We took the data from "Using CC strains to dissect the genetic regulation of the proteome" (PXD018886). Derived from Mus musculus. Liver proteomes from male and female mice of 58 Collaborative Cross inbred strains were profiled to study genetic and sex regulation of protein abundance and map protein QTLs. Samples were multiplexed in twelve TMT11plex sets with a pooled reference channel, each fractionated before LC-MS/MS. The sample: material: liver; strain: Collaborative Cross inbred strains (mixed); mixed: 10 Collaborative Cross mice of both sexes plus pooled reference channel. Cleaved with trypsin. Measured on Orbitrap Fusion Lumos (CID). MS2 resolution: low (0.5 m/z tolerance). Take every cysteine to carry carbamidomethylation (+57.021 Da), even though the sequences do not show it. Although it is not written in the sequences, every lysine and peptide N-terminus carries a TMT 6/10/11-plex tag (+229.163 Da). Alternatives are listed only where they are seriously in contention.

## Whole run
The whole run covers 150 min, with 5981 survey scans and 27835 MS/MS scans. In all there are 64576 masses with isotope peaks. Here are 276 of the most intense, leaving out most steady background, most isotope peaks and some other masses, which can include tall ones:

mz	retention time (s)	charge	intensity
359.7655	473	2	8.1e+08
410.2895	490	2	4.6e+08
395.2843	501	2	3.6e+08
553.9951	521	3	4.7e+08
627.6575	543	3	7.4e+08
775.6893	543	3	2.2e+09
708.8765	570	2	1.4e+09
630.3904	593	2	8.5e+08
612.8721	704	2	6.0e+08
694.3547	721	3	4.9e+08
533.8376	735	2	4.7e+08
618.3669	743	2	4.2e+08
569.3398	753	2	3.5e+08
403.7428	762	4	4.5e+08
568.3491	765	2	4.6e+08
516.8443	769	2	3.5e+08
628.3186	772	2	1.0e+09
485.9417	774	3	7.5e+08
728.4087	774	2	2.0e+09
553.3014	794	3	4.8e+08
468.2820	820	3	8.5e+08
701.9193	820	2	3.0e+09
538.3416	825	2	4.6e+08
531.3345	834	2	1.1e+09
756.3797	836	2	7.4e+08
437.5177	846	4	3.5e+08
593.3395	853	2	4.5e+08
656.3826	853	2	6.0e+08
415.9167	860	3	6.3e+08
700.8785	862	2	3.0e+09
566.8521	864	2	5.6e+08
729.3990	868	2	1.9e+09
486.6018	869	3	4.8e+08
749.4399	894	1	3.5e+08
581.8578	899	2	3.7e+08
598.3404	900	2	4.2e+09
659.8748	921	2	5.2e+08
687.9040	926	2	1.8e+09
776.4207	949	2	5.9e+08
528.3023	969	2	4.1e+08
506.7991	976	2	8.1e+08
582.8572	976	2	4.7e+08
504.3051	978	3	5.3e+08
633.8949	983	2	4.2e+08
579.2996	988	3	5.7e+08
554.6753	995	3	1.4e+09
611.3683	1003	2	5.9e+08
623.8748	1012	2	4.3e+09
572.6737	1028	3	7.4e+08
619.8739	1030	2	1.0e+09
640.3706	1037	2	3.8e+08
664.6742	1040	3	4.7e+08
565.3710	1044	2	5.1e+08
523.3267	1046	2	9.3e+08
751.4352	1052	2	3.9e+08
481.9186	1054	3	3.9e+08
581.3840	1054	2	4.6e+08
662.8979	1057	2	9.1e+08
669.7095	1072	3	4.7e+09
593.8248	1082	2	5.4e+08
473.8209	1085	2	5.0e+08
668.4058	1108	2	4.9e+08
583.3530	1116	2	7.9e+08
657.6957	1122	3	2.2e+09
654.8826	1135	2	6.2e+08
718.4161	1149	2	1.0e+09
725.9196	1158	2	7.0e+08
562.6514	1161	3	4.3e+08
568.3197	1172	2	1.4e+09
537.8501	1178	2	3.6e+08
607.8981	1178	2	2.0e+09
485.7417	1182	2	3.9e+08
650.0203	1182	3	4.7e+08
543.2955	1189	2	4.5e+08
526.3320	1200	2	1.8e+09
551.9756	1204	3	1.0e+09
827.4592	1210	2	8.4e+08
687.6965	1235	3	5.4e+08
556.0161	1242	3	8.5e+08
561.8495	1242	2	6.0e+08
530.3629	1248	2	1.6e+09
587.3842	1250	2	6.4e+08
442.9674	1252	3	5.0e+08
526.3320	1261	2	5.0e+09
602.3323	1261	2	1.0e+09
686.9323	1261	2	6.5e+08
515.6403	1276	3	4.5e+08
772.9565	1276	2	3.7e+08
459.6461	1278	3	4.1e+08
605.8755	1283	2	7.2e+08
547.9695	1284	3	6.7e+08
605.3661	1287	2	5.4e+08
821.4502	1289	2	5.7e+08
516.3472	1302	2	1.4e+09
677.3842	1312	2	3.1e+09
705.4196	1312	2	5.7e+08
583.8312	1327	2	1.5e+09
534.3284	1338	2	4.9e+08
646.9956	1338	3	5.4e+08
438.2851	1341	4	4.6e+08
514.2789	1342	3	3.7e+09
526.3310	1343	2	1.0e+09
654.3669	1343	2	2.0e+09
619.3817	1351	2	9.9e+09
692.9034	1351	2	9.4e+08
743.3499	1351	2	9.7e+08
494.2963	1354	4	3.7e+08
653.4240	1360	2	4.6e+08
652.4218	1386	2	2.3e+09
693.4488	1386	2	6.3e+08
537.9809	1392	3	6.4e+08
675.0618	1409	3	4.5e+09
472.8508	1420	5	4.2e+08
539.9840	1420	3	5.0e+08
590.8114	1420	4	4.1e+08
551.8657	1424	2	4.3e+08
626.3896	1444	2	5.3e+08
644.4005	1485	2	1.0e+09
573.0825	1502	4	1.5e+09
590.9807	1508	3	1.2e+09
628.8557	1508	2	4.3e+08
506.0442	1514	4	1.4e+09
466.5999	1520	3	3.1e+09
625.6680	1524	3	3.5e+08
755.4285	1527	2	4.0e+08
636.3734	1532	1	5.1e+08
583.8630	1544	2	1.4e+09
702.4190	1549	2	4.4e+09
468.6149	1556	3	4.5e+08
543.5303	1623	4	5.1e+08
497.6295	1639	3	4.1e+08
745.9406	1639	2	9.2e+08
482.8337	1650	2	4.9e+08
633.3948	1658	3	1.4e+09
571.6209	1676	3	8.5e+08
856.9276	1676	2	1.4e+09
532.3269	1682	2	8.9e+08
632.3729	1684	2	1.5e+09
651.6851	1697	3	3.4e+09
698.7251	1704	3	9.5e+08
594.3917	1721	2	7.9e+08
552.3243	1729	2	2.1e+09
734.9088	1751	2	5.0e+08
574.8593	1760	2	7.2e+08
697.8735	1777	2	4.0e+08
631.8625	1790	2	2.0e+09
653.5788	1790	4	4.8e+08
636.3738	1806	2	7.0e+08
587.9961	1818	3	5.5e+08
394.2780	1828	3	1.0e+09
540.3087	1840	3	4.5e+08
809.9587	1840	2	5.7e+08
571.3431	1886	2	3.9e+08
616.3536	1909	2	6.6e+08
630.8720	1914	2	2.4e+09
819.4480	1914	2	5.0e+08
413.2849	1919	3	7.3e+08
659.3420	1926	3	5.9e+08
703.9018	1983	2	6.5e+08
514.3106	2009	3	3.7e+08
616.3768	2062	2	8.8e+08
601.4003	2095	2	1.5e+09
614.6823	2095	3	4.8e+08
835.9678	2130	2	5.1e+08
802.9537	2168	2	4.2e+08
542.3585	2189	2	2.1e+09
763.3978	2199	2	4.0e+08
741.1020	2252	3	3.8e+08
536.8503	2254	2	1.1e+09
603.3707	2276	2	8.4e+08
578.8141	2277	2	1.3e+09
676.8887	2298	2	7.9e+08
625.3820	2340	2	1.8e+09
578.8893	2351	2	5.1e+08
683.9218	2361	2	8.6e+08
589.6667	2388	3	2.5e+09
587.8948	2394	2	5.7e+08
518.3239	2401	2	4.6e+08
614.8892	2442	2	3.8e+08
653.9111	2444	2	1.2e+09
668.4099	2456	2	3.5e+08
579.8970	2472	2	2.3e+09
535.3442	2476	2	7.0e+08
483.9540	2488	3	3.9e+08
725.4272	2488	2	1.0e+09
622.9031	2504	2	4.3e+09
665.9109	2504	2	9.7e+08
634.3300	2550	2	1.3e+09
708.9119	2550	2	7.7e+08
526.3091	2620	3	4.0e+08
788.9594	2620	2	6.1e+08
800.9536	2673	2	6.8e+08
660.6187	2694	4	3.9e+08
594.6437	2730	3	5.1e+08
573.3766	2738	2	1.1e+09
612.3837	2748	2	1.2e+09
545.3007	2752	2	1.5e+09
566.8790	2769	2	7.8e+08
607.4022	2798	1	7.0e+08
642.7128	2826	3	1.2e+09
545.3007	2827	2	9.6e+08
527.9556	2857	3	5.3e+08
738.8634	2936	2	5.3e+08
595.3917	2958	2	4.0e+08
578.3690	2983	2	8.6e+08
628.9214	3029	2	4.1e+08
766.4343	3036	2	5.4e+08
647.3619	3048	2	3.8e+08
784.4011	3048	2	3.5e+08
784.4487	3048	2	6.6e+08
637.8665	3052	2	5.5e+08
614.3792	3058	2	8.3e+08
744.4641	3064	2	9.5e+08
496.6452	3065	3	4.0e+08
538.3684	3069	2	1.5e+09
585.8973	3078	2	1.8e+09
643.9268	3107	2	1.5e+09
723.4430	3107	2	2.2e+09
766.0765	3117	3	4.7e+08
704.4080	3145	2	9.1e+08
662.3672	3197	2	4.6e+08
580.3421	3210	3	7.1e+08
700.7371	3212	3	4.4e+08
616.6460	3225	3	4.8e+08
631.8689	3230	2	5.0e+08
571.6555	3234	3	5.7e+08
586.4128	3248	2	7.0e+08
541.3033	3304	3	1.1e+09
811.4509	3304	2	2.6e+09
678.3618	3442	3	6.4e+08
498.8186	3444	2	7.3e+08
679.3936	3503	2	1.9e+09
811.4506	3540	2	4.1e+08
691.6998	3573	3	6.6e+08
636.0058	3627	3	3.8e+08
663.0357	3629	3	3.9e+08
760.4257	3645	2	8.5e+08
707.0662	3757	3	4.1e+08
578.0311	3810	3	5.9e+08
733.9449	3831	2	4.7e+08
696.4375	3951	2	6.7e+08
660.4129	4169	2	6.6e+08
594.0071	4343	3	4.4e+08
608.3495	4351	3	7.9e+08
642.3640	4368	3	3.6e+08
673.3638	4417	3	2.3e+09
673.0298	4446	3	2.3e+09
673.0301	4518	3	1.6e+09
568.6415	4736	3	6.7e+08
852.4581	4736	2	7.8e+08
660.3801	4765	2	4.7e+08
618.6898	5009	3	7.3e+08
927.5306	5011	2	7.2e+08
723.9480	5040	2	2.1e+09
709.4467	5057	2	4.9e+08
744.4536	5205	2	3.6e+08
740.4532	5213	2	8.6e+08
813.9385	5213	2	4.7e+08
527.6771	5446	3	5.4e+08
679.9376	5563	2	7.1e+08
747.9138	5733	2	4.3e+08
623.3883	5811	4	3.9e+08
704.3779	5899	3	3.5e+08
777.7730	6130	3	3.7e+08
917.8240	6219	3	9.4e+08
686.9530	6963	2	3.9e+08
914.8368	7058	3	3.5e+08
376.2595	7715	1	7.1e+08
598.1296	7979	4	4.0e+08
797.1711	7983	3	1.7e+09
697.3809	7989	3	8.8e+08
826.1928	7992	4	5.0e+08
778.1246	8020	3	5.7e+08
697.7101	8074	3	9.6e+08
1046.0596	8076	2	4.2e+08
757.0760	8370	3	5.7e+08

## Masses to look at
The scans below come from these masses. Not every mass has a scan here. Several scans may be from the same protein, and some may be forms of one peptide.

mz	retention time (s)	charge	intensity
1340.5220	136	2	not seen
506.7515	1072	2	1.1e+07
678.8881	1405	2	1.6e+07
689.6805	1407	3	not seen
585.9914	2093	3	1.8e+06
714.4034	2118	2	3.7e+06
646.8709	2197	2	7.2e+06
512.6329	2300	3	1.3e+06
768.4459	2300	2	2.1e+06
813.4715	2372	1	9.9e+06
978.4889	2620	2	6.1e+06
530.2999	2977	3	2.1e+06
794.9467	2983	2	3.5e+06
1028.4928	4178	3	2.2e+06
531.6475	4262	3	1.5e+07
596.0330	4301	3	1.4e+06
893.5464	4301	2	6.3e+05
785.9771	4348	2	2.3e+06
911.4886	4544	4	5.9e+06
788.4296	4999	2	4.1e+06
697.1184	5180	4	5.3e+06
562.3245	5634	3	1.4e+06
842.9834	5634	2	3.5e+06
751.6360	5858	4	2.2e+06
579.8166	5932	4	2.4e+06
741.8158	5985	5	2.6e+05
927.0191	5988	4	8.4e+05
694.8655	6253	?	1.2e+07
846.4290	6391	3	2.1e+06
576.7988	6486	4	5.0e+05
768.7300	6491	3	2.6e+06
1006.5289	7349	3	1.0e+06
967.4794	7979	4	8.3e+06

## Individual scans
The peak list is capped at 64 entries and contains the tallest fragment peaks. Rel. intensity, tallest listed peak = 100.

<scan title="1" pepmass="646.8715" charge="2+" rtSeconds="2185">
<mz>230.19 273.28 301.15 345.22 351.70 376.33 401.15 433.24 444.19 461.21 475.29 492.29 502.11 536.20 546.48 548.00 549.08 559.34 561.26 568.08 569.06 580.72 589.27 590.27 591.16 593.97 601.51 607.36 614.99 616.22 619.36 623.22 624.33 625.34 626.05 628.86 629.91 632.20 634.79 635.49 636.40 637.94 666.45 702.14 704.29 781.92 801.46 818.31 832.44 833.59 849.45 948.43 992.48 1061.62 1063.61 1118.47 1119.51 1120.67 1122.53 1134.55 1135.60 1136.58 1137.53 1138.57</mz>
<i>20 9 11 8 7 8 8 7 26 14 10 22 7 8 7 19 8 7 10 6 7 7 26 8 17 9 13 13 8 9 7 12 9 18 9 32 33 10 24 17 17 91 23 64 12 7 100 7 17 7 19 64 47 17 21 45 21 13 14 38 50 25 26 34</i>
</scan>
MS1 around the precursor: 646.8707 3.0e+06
Sequences that fit:
- ACQLVFIGR [near certain, 99%]
Peak labels: 801.46 -> b5, 637.94 -> p-H2O²⁺, 948.43 -> b6, 992.48 -> y8, 1118.47 -> b8, 589.27 -> b3, 492.29 -> y4, 1119.51 -> b8 isotope, 832.44 -> y7, 1061.62 -> b7, 461.21 -> b2, 704.29 -> y6, 301.15 -> b1, 561.26 -> a3, 273.28 -> a1, 345.22 -> y3, 590.27 -> b3 isotope, 433.24 -> a2, 833.59 -> y7 isotope

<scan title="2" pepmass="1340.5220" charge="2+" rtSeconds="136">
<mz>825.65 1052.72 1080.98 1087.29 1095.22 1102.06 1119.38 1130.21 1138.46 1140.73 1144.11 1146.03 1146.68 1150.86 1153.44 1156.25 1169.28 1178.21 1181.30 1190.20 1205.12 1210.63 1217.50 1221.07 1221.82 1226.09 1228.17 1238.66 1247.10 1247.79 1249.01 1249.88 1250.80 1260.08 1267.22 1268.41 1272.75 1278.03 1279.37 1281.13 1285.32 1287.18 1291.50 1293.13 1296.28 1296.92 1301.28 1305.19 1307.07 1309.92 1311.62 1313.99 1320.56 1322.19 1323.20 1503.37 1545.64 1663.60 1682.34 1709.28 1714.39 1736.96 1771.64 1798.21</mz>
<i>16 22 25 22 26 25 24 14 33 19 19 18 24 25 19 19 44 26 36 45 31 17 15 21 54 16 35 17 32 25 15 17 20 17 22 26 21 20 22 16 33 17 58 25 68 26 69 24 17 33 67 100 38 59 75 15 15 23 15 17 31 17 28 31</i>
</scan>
Sequences that fit: unidentified

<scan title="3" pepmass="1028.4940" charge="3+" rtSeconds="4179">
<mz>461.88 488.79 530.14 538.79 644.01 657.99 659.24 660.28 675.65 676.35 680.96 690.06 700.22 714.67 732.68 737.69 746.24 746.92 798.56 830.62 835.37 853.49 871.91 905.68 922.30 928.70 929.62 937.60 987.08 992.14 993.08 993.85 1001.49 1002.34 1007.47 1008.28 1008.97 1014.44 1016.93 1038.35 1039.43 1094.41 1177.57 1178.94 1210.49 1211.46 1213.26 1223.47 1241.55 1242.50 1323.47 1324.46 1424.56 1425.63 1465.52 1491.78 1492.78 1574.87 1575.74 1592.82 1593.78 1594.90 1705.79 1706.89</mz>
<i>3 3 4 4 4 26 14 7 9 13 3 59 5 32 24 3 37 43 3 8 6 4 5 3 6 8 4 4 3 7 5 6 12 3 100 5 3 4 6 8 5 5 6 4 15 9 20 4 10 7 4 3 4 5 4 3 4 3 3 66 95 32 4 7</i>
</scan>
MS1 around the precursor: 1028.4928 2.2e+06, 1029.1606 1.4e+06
Sequences that fit:
- AFTSQASATM[+15.9949]HLPATIGDYTDFYSSR [very likely, 90%]
Peak labels: 1592.82 -> y14, 690.06 -> b11²⁺, 746.24 -> b12²⁺, 657.99 -> y17-H2O³⁺, 1213.26 -> b21²⁺, 1210.49 -> y10, 659.24 -> y5, 1241.55 -> b10, 1211.46 -> y10 isotope, 830.62 -> b14²⁺, 1038.35 -> y8, 1242.50 -> b10 isotope, 660.28 -> y5 isotope, 835.37 -> b6, 1039.43 -> y8 isotope, 1094.41 -> b9, 871.91 -> b15-H2O²⁺, 1014.44 -> b18-H2O²⁺, 1323.47 -> y11, 1424.56 -> y12, 853.49 -> y15²⁺, 1705.79 -> y15, 937.60 -> b16²⁺, 1492.78 -> b12 isotope, 1223.47 -> b10-H2O, 1491.78 -> b12, 1324.46 -> y11 isotope

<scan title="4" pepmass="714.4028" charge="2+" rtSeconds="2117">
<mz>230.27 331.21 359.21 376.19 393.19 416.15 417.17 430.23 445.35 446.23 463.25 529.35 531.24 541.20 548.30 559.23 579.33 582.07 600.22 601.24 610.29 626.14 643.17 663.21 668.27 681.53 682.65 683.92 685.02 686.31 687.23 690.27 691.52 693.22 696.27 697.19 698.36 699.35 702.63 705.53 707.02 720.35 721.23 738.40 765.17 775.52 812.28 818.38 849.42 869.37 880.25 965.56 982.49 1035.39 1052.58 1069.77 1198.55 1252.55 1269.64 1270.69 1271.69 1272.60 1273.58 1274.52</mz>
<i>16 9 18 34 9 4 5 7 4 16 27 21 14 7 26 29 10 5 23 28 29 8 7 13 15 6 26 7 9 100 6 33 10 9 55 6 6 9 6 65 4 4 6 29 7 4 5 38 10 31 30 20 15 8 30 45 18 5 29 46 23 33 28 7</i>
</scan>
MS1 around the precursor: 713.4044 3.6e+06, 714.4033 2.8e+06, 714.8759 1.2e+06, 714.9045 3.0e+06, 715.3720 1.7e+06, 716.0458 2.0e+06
Sequences that fit:
- ESLMQFSK [near certain, 99%]
Peak labels: 705.53 -> p-H2O²⁺, 1069.77 -> y7, 818.38 -> b5, 376.19 -> y1, 690.27 -> b4, 869.37 -> y5, 1052.58 -> b7, 559.23 -> b3, 610.29 -> y3, 738.40 -> y4, 463.25 -> y2, 965.56 -> b6 or y6-NH3, 359.21 -> b1 or y1-NH3, 446.23 -> b2, 982.49 -> y6, 531.24 -> a3, 331.21 -> a1, 1035.39 -> b7-NH3, 541.20 -> b3-H2O, 720.35 -> y4-H2O, 445.35 -> y2-H2O

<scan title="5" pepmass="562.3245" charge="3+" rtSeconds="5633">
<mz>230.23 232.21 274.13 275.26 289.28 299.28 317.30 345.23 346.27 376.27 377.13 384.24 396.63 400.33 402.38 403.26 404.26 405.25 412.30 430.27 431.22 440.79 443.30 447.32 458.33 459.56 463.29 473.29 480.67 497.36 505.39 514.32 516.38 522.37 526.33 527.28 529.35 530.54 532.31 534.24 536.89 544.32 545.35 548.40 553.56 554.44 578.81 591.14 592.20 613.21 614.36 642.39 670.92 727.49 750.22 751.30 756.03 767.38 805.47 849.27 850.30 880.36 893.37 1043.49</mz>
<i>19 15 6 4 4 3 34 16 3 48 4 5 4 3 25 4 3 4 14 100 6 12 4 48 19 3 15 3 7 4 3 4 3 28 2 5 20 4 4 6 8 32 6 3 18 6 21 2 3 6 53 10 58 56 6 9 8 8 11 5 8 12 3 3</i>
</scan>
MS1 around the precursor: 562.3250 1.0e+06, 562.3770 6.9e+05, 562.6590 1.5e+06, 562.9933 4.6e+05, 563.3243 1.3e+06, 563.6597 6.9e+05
Sequences that fit:
- GGPGDPGLYLALLGR [near certain, 99%]
Peak labels: 670.92 -> b12²⁺, 727.49 -> b13²⁺, 614.36 -> b11²⁺, 522.37 -> b9²⁺, 578.81 -> b10²⁺, 529.35 -> y5, 458.33 -> y4, 345.23 -> y3, 232.21 -> y2, 440.79 -> b8²⁺, 880.36 -> b8, 805.47 -> y7, 642.39 -> y6, 767.38 -> b7, 756.03 -> b14²⁺, 536.89 -> y10²⁺, 613.21 -> b5, 384.24 -> b7²⁺, 530.54 -> y5 isotope, 1043.49 -> b9

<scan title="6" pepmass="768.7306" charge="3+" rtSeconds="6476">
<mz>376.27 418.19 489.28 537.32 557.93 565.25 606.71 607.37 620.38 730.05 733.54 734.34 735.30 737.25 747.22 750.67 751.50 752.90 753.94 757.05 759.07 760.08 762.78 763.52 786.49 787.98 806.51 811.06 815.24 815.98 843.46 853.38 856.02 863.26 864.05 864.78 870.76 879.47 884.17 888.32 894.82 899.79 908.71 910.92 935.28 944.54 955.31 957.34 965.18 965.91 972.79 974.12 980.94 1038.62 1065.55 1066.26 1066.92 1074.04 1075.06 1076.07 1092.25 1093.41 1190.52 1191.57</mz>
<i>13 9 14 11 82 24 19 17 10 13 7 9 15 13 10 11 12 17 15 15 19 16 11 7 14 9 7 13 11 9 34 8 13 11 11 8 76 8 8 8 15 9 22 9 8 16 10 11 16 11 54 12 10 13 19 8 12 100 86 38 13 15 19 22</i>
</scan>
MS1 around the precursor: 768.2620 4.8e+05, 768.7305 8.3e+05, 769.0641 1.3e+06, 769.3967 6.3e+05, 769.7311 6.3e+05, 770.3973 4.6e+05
Sequences that fit:
- MGFPSNIVDSAAENMIK + a sodium ion in place of a proton (+21.982 Da) (site open) [very likely, 90%]
Peak labels: 870.76 -> y14²⁺, 972.79 -> y16²⁺, 565.25 -> b3, 908.71 -> b15²⁺, 965.18 -> b16²⁺, 489.28 -> y2, 376.27 -> y1, 537.32 -> a3, 863.26 -> b6 or y5, 762.78 -> p-H2O³⁺, 620.38 -> y3, 418.19 -> b2, 734.34 -> y4

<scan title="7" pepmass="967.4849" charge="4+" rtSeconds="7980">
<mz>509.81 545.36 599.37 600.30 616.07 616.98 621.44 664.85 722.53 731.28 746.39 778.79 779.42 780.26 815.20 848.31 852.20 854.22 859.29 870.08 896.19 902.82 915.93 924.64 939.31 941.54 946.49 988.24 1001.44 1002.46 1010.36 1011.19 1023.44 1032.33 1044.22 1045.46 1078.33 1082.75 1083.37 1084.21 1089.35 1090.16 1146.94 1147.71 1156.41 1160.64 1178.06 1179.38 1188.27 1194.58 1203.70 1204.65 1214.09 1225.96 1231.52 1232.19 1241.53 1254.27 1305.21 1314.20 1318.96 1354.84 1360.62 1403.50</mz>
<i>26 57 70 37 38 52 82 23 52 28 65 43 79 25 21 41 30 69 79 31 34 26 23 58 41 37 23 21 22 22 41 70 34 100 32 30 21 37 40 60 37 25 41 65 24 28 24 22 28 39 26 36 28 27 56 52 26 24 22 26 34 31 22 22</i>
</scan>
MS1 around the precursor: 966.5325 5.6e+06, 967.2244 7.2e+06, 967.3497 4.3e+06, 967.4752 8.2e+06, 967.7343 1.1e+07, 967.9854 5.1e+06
Sequences that fit:
- ADSSEELGAAAETLETQSGSFLDSPVGNQFPTLIR [near certain, 99%]
Peak labels: 1032.33 -> y19²⁺, 599.37 -> y5, 746.39 -> y6, 924.64 -> y17²⁺, 1231.52 -> b11, 1146.94 -> y21²⁺ or b21-H2O²⁺, 1010.36 -> b18²⁺, 848.31 -> b6, 1089.35 -> b9, 1082.75 -> y20²⁺ or b20²⁺, 1318.96 -> y24²⁺, 1160.64 -> b10, 1203.70 -> y22²⁺ or b22-H2O²⁺, 509.81 -> b8²⁺, 1241.53 -> y11, 1090.16 -> b9 isotope, 1156.41 -> b21²⁺, 1254.27 -> y23²⁺, 664.85 -> y12²⁺, 1001.44 -> b18-H2O²⁺ or b8-NH3, 1360.62 -> b12

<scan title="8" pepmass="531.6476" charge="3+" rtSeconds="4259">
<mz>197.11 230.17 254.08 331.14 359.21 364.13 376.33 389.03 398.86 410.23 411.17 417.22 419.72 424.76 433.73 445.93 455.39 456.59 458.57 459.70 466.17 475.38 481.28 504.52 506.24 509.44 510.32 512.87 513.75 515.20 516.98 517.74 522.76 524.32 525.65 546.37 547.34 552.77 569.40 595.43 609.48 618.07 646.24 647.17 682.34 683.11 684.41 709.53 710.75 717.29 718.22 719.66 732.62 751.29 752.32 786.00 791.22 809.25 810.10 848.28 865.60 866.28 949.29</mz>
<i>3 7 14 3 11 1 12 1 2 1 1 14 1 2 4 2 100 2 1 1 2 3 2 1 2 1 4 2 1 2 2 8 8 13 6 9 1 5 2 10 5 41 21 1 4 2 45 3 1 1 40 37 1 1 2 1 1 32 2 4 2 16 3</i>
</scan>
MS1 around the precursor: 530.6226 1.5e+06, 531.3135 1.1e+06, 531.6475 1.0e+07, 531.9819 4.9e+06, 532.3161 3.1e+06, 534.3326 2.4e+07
Sequences that fit:
- EPIDIVEGIK, carrying a sodium ion in place of a proton (+21.982 Da) at an undetermined site [very likely, 90%]
Peak labels: 455.39 -> y6²⁺, 684.41 -> b4, 618.07 -> y9²⁺, 524.32 -> b7²⁺, 376.33 -> y1, 359.21 -> b1, 546.37 -> y3, 552.77 -> b8²⁺, 331.14 -> a1, 512.87 -> y7²⁺, 547.34 -> y3 isotope

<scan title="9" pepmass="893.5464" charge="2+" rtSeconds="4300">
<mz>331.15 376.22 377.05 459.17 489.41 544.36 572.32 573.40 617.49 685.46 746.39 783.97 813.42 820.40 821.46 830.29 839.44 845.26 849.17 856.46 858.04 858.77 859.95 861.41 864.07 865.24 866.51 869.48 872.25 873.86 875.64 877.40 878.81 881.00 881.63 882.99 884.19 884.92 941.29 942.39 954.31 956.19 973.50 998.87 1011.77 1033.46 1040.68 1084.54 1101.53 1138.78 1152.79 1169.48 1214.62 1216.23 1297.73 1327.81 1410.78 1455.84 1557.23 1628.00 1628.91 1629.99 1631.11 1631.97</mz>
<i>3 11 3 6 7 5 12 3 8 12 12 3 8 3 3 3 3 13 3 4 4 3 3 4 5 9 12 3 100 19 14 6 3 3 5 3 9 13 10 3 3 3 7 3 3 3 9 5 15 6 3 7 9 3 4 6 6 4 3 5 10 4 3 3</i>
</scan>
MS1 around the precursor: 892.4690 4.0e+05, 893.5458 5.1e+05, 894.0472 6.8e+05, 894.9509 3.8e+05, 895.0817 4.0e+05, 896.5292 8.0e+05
Sequences that fit:
- TQLIQQVEQLK [near certain, 99%]
Peak labels: 1101.53 -> y7, 845.26 -> y5, 746.39 -> y4, 572.32 -> b3, 685.46 -> b4, 376.22 -> y1, 941.29 -> b6, 1040.68 -> b7, 884.19 -> p-H2O²⁺, 1214.62 -> y8, 617.49 -> y3, 813.42 -> b5, 489.41 -> y2, 973.50 -> y6, 1169.48 -> b8, 1410.78 -> b10, 459.17 -> b2, 1327.81 -> y9, 1084.54 -> y7-NH3, 544.36 -> a3, 1297.73 -> b9, 1455.84 -> y10, 942.39 -> b6 isotope, 377.05 -> y1 isotope, 573.40 -> b3 isotope, 331.15 -> b1

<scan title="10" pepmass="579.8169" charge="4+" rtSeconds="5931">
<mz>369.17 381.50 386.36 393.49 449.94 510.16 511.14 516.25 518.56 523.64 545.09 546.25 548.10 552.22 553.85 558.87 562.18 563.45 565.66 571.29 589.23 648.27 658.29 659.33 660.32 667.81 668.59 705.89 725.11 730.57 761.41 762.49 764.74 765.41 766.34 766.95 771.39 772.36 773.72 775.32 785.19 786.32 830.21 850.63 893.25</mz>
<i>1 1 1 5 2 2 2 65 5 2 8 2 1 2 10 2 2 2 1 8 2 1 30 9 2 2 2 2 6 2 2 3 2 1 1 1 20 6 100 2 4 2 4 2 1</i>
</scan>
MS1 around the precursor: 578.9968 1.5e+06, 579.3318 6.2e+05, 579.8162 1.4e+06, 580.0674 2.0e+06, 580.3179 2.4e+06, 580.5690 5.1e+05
Sequences that fit:
- EN[+0.9840]ALLPNWLHLPVGYHGR [very likely, 95%]
Peak labels: 773.72 -> y13²⁺, 516.25 -> y13³⁺, 658.29 -> b4, 771.39 -> b5, 553.85 -> y14³⁺, 659.33 -> b4 isotope, 571.29 -> y5-H2O, 545.09 -> b3, 772.36 -> b5 isotope, 725.11 -> y12²⁺, 589.23 -> y5, 546.25 -> b3 isotope, 667.81 -> y11²⁺

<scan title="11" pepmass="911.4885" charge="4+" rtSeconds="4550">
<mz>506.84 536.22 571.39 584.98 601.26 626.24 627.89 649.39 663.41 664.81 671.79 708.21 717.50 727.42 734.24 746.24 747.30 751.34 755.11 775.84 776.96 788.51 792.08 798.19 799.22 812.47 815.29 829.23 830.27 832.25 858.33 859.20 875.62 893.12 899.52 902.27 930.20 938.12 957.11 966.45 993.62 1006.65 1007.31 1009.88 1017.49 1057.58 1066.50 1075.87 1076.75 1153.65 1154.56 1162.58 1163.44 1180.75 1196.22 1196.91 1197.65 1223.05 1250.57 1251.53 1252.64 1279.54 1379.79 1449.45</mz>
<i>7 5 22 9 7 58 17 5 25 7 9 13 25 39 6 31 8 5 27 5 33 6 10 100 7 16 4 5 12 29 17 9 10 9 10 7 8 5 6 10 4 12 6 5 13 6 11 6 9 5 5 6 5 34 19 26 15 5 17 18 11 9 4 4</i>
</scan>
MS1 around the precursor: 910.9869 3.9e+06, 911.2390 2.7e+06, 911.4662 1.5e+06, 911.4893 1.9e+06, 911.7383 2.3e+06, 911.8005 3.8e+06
Sequences that fit:
- EKPQIICYPETGHHIEPPYFPLCK at M+2 [near certain, 99%]
Peak labels: 798.19 -> b16³⁺, 626.24 -> y8²⁺, 746.24 -> y4 or b8²⁺, 755.11 -> b15³⁺, 1196.22 -> b16²⁺, 1250.57 -> y8, 1006.65 -> b13²⁺, 830.27 -> b17³⁺, 536.22 -> y2, 649.39 -> y3, 938.12 -> b12²⁺, 1153.65 -> y7, 1379.79 -> y9

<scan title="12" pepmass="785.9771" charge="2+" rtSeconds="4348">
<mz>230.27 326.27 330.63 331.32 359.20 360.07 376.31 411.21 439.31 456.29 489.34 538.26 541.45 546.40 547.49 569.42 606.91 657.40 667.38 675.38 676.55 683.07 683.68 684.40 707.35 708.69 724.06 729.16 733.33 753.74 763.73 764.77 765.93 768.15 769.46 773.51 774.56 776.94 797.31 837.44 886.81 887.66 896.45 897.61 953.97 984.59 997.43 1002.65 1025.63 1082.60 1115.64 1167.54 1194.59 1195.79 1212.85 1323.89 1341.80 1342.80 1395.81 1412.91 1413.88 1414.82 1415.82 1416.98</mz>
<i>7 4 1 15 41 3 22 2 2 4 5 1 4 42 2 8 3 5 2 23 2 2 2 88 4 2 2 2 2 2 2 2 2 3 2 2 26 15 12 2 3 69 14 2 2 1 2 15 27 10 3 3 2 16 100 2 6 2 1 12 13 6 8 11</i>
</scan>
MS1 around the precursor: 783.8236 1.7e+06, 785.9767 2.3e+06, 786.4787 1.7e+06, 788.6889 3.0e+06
Against scan 8, this peptide measures about 21.98 Da lighter. Shared peaks include that scan's b1, b4, y1 and y3. Shifted by that mass, divided by the ion's charge: scan 8's y9²⁺ to 606.91.
Sequences that fit:
- EPIDIVEGIK [near certain, 99%]
Peak labels: 1212.85 -> y9, 684.40 -> b4, 887.66 -> y6, 546.40 -> y3, 359.20 -> b1, 1025.63 -> b7, 774.56 -> y5, 675.38 -> y4, 376.31 -> y1, 1195.79 -> b9 or y9-NH3, 1002.65 -> y7, 331.32 -> a1, 776.94 -> p-H2O²⁺, 896.45 -> b6, 797.31 -> b5, 1082.60 -> b8, 569.42 -> b3, 657.40 -> y4-H2O, 489.34 -> y2, 456.29 -> b2, 541.45 -> a3, 606.91 -> y9²⁺, 1115.64 -> y8, 360.07 -> b1 isotope, 439.31 -> b2-NH3, 676.55 -> y4 isotope, 547.49 -> y3 isotope, 897.61 -> b6 isotope, 984.59 -> y7-H2O

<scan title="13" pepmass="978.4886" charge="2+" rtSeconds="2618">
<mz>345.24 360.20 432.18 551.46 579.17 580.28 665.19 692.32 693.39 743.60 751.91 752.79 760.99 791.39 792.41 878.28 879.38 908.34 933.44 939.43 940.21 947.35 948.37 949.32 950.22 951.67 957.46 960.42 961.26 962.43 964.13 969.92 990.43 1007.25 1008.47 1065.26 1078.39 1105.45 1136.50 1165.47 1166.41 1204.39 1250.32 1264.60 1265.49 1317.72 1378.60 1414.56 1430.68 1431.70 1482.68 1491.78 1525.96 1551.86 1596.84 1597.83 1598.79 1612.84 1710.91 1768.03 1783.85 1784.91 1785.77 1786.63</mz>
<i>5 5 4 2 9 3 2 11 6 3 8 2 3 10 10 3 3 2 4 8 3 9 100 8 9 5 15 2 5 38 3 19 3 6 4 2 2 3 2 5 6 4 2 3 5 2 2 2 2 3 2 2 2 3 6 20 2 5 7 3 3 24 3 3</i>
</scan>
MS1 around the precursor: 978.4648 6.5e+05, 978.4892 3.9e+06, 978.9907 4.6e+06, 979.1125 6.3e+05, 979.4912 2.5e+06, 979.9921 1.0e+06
Sequences that fit: none found

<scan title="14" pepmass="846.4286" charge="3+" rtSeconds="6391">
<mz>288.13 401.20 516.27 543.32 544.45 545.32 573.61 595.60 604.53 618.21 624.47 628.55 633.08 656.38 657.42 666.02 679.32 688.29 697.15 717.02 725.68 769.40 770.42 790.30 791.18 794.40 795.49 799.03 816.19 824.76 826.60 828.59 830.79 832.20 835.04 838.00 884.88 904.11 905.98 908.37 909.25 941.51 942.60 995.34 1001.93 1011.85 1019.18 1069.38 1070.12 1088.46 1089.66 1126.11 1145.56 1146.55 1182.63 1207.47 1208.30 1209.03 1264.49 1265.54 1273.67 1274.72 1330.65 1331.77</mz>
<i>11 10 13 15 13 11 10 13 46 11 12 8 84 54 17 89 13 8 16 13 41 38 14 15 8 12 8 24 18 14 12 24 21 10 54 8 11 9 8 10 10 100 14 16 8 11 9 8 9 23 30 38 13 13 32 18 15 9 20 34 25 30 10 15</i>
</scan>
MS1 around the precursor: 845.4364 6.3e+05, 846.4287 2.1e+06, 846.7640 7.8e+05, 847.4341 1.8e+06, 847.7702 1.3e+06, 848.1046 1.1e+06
Sequences that fit:
- DVVILGDFGQGPDSNDYDILR [near certain, 99%]
Peak labels: 941.51 -> b7 or y17²⁺, 666.02 -> b11²⁺, 633.08 -> y11²⁺, 656.38 -> b4, 604.53 -> y10²⁺, 725.68 -> y13²⁺, 769.40 -> b5, 1273.67 -> b10, 799.03 -> y14²⁺, 1264.49 -> y11, 1207.47 -> y10, 657.42 -> b4 isotope, 995.34 -> y8, 1208.30 -> y10 isotope, 543.32 -> b3, 770.42 -> b5 isotope, 679.32 -> y5, 1145.56 -> b9, 516.27 -> y4, 794.40 -> y6, 884.88 -> y16²⁺, 288.13 -> y2, 401.20 -> y3, 908.37 -> y7, 1330.65 -> b11, 1069.38 -> b18²⁺

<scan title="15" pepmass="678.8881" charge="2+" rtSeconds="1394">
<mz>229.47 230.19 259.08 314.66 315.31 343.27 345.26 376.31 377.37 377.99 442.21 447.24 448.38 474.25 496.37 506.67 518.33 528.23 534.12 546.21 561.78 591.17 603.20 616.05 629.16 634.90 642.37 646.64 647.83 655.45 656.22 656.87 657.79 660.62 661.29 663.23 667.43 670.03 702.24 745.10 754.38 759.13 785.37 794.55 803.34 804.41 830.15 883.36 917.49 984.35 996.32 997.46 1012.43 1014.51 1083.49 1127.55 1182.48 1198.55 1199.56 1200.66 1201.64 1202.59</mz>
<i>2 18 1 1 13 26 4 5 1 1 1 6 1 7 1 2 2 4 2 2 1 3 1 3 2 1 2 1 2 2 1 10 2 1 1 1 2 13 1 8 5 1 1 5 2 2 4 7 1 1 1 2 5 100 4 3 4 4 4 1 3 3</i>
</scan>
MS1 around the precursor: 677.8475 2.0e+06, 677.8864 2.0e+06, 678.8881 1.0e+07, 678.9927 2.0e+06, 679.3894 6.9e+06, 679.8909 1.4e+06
Sequences that fit:
- IPNTVEEAVR [near certain, 99%]
Peak labels: 1014.51 -> y9, 343.27 -> b1, 315.31 -> a1, 670.03 -> p-H2O²⁺, 883.36 -> b6, 474.25 -> y4, 1012.43 -> b7, 754.38 -> b5, 345.26 -> y3, 1182.48 -> b9, 1083.49 -> b8, 997.46 -> y9-NH3, 803.34 -> y7, 655.45 -> b4

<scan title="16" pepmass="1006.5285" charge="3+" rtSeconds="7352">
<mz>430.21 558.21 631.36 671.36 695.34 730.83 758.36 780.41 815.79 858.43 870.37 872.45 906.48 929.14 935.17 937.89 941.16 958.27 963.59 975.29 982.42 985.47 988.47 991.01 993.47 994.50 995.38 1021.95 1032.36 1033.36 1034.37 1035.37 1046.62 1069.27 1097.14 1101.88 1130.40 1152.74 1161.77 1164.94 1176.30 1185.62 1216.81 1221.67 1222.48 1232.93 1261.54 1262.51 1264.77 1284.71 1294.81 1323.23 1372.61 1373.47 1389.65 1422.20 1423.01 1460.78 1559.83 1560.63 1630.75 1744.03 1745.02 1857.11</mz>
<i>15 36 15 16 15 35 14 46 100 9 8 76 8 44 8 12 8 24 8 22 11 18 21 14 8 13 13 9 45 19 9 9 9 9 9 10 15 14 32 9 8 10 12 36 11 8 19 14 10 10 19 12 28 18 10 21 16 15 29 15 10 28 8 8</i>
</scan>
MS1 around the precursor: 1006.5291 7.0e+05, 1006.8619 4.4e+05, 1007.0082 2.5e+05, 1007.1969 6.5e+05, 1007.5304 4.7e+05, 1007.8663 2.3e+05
Sequences that fit:
- GM[+15.9949]GSSQLQNLGAAVAILEGCGSIQGVVR [near certain, 99%]
Peak labels: 815.79 -> b15²⁺, 872.45 -> b16²⁺, 780.41 -> b14²⁺, 1032.36 -> y10, 929.14 -> b17²⁺, 1221.67 -> b23-H2O²⁺, 558.21 -> y5, 730.83 -> b13²⁺, 1161.77 -> y11, 1559.83 -> b14, 1744.03 -> b16, 1372.61 -> b26²⁺ or b12-NH3, 975.29 -> y9, 1422.20 -> b27²⁺, 1261.54 -> b10, 1033.36 -> y10 isotope, 1294.81 -> b24²⁺, 671.36 -> y6, 1460.78 -> b13, 1560.63 -> b14 isotope, 1130.40 -> b9-H2O or b21²⁺, 430.21 -> y4, 758.36 -> y7, 1262.51 -> b10 isotope, 1323.23 -> b25²⁺, 1389.65 -> b12, 1630.75 -> b15, 1021.95 -> b19²⁺, 1745.02 -> b16 isotope, 993.47 -> b18²⁺, 906.48 -> b7, 1857.11 -> b17

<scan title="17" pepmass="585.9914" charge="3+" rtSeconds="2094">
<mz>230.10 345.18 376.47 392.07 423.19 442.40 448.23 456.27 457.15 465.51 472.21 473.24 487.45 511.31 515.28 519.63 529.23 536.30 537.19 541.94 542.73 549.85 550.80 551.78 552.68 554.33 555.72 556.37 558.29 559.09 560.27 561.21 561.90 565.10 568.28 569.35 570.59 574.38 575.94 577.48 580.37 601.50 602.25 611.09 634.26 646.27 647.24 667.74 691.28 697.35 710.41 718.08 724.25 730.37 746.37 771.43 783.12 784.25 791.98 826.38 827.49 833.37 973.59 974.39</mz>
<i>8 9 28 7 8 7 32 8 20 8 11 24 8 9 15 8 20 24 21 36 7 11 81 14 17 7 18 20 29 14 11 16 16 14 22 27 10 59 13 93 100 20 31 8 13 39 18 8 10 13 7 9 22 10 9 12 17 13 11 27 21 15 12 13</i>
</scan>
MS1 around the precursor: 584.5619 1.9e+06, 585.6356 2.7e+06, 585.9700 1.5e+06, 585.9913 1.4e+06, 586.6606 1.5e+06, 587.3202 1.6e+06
Sequences that fit:
- LLIQEFHSSPAER [near certain, 99%]
Peak labels: 646.27 -> y6, 569.35 -> b3, 826.38 -> b5, 647.24 -> y6 isotope, 555.72 -> b7²⁺, 697.35 -> b4, 973.59 -> b6, 472.21 -> y4, 691.28 -> b10²⁺, 465.51 -> y8²⁺, 456.27 -> b2, 487.45 -> b6²⁺, 392.07 -> y7²⁺

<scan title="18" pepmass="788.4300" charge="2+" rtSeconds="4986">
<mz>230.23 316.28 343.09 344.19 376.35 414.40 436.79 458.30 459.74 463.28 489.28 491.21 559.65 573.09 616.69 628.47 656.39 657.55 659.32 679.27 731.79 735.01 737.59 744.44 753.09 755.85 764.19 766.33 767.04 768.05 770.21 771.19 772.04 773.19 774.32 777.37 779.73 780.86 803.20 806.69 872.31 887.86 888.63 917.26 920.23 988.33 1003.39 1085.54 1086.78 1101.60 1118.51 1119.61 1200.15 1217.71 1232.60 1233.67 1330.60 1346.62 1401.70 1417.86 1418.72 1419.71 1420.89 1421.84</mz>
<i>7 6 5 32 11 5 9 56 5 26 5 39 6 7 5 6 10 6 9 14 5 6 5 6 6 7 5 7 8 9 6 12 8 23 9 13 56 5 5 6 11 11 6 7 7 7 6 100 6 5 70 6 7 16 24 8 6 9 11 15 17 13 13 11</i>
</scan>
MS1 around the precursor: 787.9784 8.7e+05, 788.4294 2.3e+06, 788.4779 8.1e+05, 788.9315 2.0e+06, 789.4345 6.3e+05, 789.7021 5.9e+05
Sequences that fit:
- NFPANVMDVIAR [near certain, 99%]
Peak labels: 1085.54 -> y10, 1118.51 -> b8, 779.73 -> p-H2O²⁺, 458.30 -> y4, 491.21 -> b2, 344.19 -> b1, 463.28 -> a2, 1232.60 -> y11, 773.19 -> b5, 1217.71 -> b9, 872.31 -> b6, 1401.70 -> b11, 659.32 -> b4, 774.32 -> b5 isotope, 1233.67 -> y11 isotope, 1330.60 -> b10, 1119.61 -> b8 isotope, 1003.39 -> b7, 316.28 -> a1, 1101.60 -> b8-NH3

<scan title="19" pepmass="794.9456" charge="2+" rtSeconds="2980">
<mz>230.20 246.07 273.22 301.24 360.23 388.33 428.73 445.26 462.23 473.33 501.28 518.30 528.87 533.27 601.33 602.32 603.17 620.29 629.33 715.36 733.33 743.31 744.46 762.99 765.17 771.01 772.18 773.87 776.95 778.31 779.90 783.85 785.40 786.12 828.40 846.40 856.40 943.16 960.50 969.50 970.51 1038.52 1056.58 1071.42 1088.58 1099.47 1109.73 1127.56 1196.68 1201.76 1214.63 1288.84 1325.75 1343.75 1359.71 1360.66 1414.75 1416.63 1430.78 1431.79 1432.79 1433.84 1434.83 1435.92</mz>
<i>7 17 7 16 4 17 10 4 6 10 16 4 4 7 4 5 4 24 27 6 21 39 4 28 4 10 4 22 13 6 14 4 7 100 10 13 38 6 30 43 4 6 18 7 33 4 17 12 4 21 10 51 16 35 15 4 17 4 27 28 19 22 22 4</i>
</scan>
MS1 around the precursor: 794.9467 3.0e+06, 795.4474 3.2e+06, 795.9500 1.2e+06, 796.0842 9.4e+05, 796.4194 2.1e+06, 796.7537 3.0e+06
Sequences that fit:
- ASLQNLLSASQ[+0.9840]AR [near certain, 99%]
Peak labels: 786.12 -> p-H2O²⁺, 1288.84 -> y12, 969.50 -> b7, 743.31 -> b5, 856.40 -> b6, 1343.75 -> b11, 1088.58 -> y10, 960.50 -> y9, 629.33 -> b4, 620.29 -> y6, 733.33 -> y7, 1201.76 -> y11, 1056.58 -> b8, 388.33 -> b2, 246.07 -> y2, 1414.75 -> b12, 501.28 -> b3, 301.24 -> b1, 1325.75 -> b11-H2O, 846.40 -> y8, 1127.56 -> b9, 473.33 -> a3, 828.40 -> y8-H2O, 1214.63 -> b10, 273.22 -> a1, 533.27 -> y5, 1071.42 -> y10-NH3, 1038.52 -> b8-H2O, 462.23 -> y4, 602.32 -> y6-H2O, 360.23 -> a2, 744.46 -> b5 isotope, 970.51 -> b7 isotope, 445.26 -> y4-NH3, 1196.68 -> b10-H2O

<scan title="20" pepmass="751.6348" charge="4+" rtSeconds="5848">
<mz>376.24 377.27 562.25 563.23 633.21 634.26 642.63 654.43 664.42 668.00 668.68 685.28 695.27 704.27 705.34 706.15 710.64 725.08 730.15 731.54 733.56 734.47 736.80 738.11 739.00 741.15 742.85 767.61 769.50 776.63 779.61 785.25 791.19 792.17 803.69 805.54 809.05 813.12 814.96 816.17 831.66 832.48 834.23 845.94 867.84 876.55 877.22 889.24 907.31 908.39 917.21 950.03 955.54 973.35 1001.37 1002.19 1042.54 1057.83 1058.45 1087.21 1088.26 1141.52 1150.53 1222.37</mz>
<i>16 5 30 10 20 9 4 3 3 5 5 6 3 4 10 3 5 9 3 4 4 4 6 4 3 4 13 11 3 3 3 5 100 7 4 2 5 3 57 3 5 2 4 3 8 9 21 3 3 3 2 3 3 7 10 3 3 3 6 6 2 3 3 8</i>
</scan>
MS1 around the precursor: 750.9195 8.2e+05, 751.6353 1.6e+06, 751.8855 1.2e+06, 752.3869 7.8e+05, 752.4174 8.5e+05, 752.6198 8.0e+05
Sequences that fit:
- HQHVFDETTLNN[+0.9840]FMGLGQAAWK [toss-up, 45%]
- HQHVFDETTLN[+0.9840]NFMGLGQAAWK [toss-up, 45%]
- HQ[+0.9840]HVFDETTLNNFMGLGQAAWK [long shot, 10%]
The site of the modification is ambiguous.
Peak labels (best match): 791.19 -> b19³⁺, 814.96 -> b20³⁺, 562.25 -> y2, 633.21 -> y3, 376.24 -> y1, 767.61 -> b18³⁺ or b11-H2O²⁺, 1001.37 -> b15²⁺, 563.23 -> y2 isotope, 634.26 -> y3 isotope, 377.27 -> y1 isotope, 704.27 -> y4, 1042.54 -> y8-NH3, 1150.53 -> b18²⁺, 907.31 -> b13²⁺

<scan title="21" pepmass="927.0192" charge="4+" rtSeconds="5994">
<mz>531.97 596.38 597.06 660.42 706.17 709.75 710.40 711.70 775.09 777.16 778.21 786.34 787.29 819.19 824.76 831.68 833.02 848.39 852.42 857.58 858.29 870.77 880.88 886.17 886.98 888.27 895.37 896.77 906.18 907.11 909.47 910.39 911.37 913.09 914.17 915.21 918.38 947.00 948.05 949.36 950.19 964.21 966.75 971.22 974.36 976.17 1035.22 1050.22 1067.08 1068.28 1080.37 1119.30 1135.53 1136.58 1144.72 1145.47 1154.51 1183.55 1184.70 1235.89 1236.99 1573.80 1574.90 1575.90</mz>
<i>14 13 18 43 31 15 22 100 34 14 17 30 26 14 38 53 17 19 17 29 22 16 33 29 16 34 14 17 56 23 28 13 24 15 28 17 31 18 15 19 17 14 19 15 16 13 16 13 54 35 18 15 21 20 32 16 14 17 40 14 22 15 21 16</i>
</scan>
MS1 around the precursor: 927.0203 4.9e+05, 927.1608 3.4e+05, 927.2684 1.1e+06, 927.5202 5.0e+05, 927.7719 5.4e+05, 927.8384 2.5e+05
Sequences that fit:
- KLQFSEQVENIKPEIVSVTAACEELR [near certain, 99%]
Peak labels: 1067.08 -> b12²⁺, 831.68 -> b10²⁺, 660.42 -> b7²⁺, 824.76 -> b15³⁺, 888.27 -> b11²⁺, 706.17 -> y5, 1135.53 -> y10, 848.39 -> y7, 949.36 -> y8, 1573.80 -> y14, 531.97 -> b5²⁺, 596.38 -> b6²⁺

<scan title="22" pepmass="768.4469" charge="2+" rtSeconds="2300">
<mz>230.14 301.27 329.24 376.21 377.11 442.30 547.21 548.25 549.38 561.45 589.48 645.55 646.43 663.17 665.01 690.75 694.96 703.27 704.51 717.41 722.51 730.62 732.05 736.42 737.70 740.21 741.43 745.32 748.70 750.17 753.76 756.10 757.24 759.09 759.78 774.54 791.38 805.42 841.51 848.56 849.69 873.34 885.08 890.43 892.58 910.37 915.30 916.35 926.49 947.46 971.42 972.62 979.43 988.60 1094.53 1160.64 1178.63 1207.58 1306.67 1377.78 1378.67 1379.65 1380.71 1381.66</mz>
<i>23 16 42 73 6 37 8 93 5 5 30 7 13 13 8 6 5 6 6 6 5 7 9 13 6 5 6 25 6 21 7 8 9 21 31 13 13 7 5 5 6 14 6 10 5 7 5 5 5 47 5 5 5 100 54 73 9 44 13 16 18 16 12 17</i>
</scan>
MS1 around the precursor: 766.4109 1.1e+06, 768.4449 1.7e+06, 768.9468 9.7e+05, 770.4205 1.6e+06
Sequences that fit:
- VM[+15.9949]LVGDSGVGK [very likely, 85%]
- another sequence or form [long shot, 15%]
Peak labels: 376.21 -> y1, 1160.64 -> b10, 947.46 -> y8, 1207.58 -> y10, 329.24 -> b1, 759.78 -> p-H2O²⁺, 589.48 -> y4, 745.32 -> b5, 301.27 -> a1, 791.38 -> y6, 377.11 -> y1 isotope, 717.41 -> a5, 848.56 -> y7, 561.45 -> a3

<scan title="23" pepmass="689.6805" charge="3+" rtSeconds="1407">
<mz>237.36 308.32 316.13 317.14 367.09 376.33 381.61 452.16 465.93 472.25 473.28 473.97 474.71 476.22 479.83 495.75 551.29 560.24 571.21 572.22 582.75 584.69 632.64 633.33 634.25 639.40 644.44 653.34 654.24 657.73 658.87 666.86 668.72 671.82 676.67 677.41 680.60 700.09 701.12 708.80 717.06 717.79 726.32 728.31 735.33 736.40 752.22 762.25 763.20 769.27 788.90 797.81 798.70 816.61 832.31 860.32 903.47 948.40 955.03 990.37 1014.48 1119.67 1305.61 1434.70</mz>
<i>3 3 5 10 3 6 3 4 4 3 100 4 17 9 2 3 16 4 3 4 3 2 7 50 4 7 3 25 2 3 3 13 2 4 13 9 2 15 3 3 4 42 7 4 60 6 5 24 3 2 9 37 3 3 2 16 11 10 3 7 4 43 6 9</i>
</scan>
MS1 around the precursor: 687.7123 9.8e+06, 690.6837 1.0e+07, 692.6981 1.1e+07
Sequences that fit:
- GPSTYPASEWECPK [near certain, 99%]
Peak labels: 473.28 -> y2, 735.33 -> b5, 633.33 -> y3, 1119.67 -> b9, 717.79 -> b11²⁺, 797.81 -> b12²⁺, 653.34 -> b10²⁺, 762.25 -> y4, 474.71 -> y5²⁺, 551.29 -> b9-H2O²⁺, 666.86 -> y9²⁺, 903.47 -> b7, 948.40 -> y5, 317.14 -> y3²⁺, 1434.70 -> b11, 788.90 -> b12-H2O²⁺, 990.37 -> b8, 376.33 -> y1, 736.40 -> b5 isotope, 1305.61 -> b10, 452.16 -> b7²⁺, 572.22 -> b4, 634.25 -> y3 isotope, 560.24 -> b9²⁺, 582.75 -> y7²⁺, 381.61 -> y4²⁺, 495.75 -> b8²⁺, 763.20 -> y4 isotope, 644.44 -> b10-H2O²⁺, 708.80 -> b11-H2O²⁺, 657.73 -> y9-H2O²⁺, 832.31 -> b6

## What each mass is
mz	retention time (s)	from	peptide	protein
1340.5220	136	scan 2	unknown	-
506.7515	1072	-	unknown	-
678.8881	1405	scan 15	IPNTVEEAVR	Cstf3
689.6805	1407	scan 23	GPSTYPASEWECPK	Epb41
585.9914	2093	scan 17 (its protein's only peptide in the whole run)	LLIQEFHSSPAER	Tmem143 (rests on one peptide)
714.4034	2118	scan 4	ESLMQFSK	Upf1
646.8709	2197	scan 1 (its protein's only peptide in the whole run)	ACQLVFIGR	Zng1 (rests on one peptide)
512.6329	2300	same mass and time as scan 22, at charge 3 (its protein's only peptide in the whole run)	VM[+15.9949]LVGDSGVGK	Rab26 (rests on one peptide)
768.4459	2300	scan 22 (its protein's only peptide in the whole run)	VM[+15.9949]LVGDSGVGK	Rab26 (rests on one peptide)
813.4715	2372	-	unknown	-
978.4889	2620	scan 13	unknown	-
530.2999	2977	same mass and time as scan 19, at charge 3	ASLQNLLSASQ[+0.9840]AR	Fah
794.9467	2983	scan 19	ASLQNLLSASQ[+0.9840]AR	Fah
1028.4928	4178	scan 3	AFTSQASATM[+15.9949]HLPATIGDYTDFYSSR	Fah
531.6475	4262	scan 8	EPIDIVEGIK + a sodium ion in place of a proton (+21.982 Da) (site open)	Sucla2
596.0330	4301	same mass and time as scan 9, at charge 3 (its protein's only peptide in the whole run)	TQLIQQVEQLK	Mafb (rests on one peptide)
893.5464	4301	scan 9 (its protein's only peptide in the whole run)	TQLIQQVEQLK	Mafb (rests on one peptide)
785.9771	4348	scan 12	EPIDIVEGIK	Sucla2
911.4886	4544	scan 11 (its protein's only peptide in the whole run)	EKPQIICYPETGHHIEPPYFPLCK at M+2	Acot3 (rests on one peptide)
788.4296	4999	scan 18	NFPANVMDVIAR	Ddx5
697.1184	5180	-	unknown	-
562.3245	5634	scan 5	GGPGDPGLYLALLGR	Cyb5d2
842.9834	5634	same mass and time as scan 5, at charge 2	GGPGDPGLYLALLGR	Cyb5d2
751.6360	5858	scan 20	HQHVFDETTLNN[+0.9840]FMGLGQAAWK (site uncertain)	Fah
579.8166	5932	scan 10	EN[+0.9840]ALLPNWLHLPVGYHGR	Fah
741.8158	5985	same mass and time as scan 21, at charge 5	KLQFSEQVENIKPEIVSVTAACEELR	Diaph1
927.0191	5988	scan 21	KLQFSEQVENIKPEIVSVTAACEELR	Diaph1
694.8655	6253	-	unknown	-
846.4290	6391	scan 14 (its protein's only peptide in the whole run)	DVVILGDFGQGPDSNDYDILR	Eepd1 (rests on one peptide)
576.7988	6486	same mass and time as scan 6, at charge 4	MGFPSNIVDSAAENMIK with a sodium ion in place of a proton (+21.982 Da) (unlocalised)	Sucla2
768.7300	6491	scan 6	MGFPSNIVDSAAENMIK with a sodium ion in place of a proton (+21.982 Da); the site is not settled	Sucla2
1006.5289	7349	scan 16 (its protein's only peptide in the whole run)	GM[+15.9949]GSSQLQNLGAAVAILEGCGSIQGVVR	Ccs (rests on one peptide)
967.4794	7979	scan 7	ADSSEELGAAAETLETQSGSFLDSPVGNQFPTLIR	Epb41

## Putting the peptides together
- Scans 3, 10, 19 and 20: 4 peptides of Fumarylacetoacetase (Fah, P35505). These scans cover residues 58-79, 83-95, 106-131 and 145-162 of its 419 residues.
- Scans 6, 8 and 12: 2 peptides of Succinate--CoA ligase [ADP-forming] subunit beta, mitochondrial (Sucla2, Q9Z2I9). These scans cover residues 206-215 and 226-242 of its 463 residues.
- Scans 7 and 23: 2 peptides of Protein 4.1 (Epb41, A0A068WAQ5). These scans cover residues 495-508 and 592-626 of its 765 residues.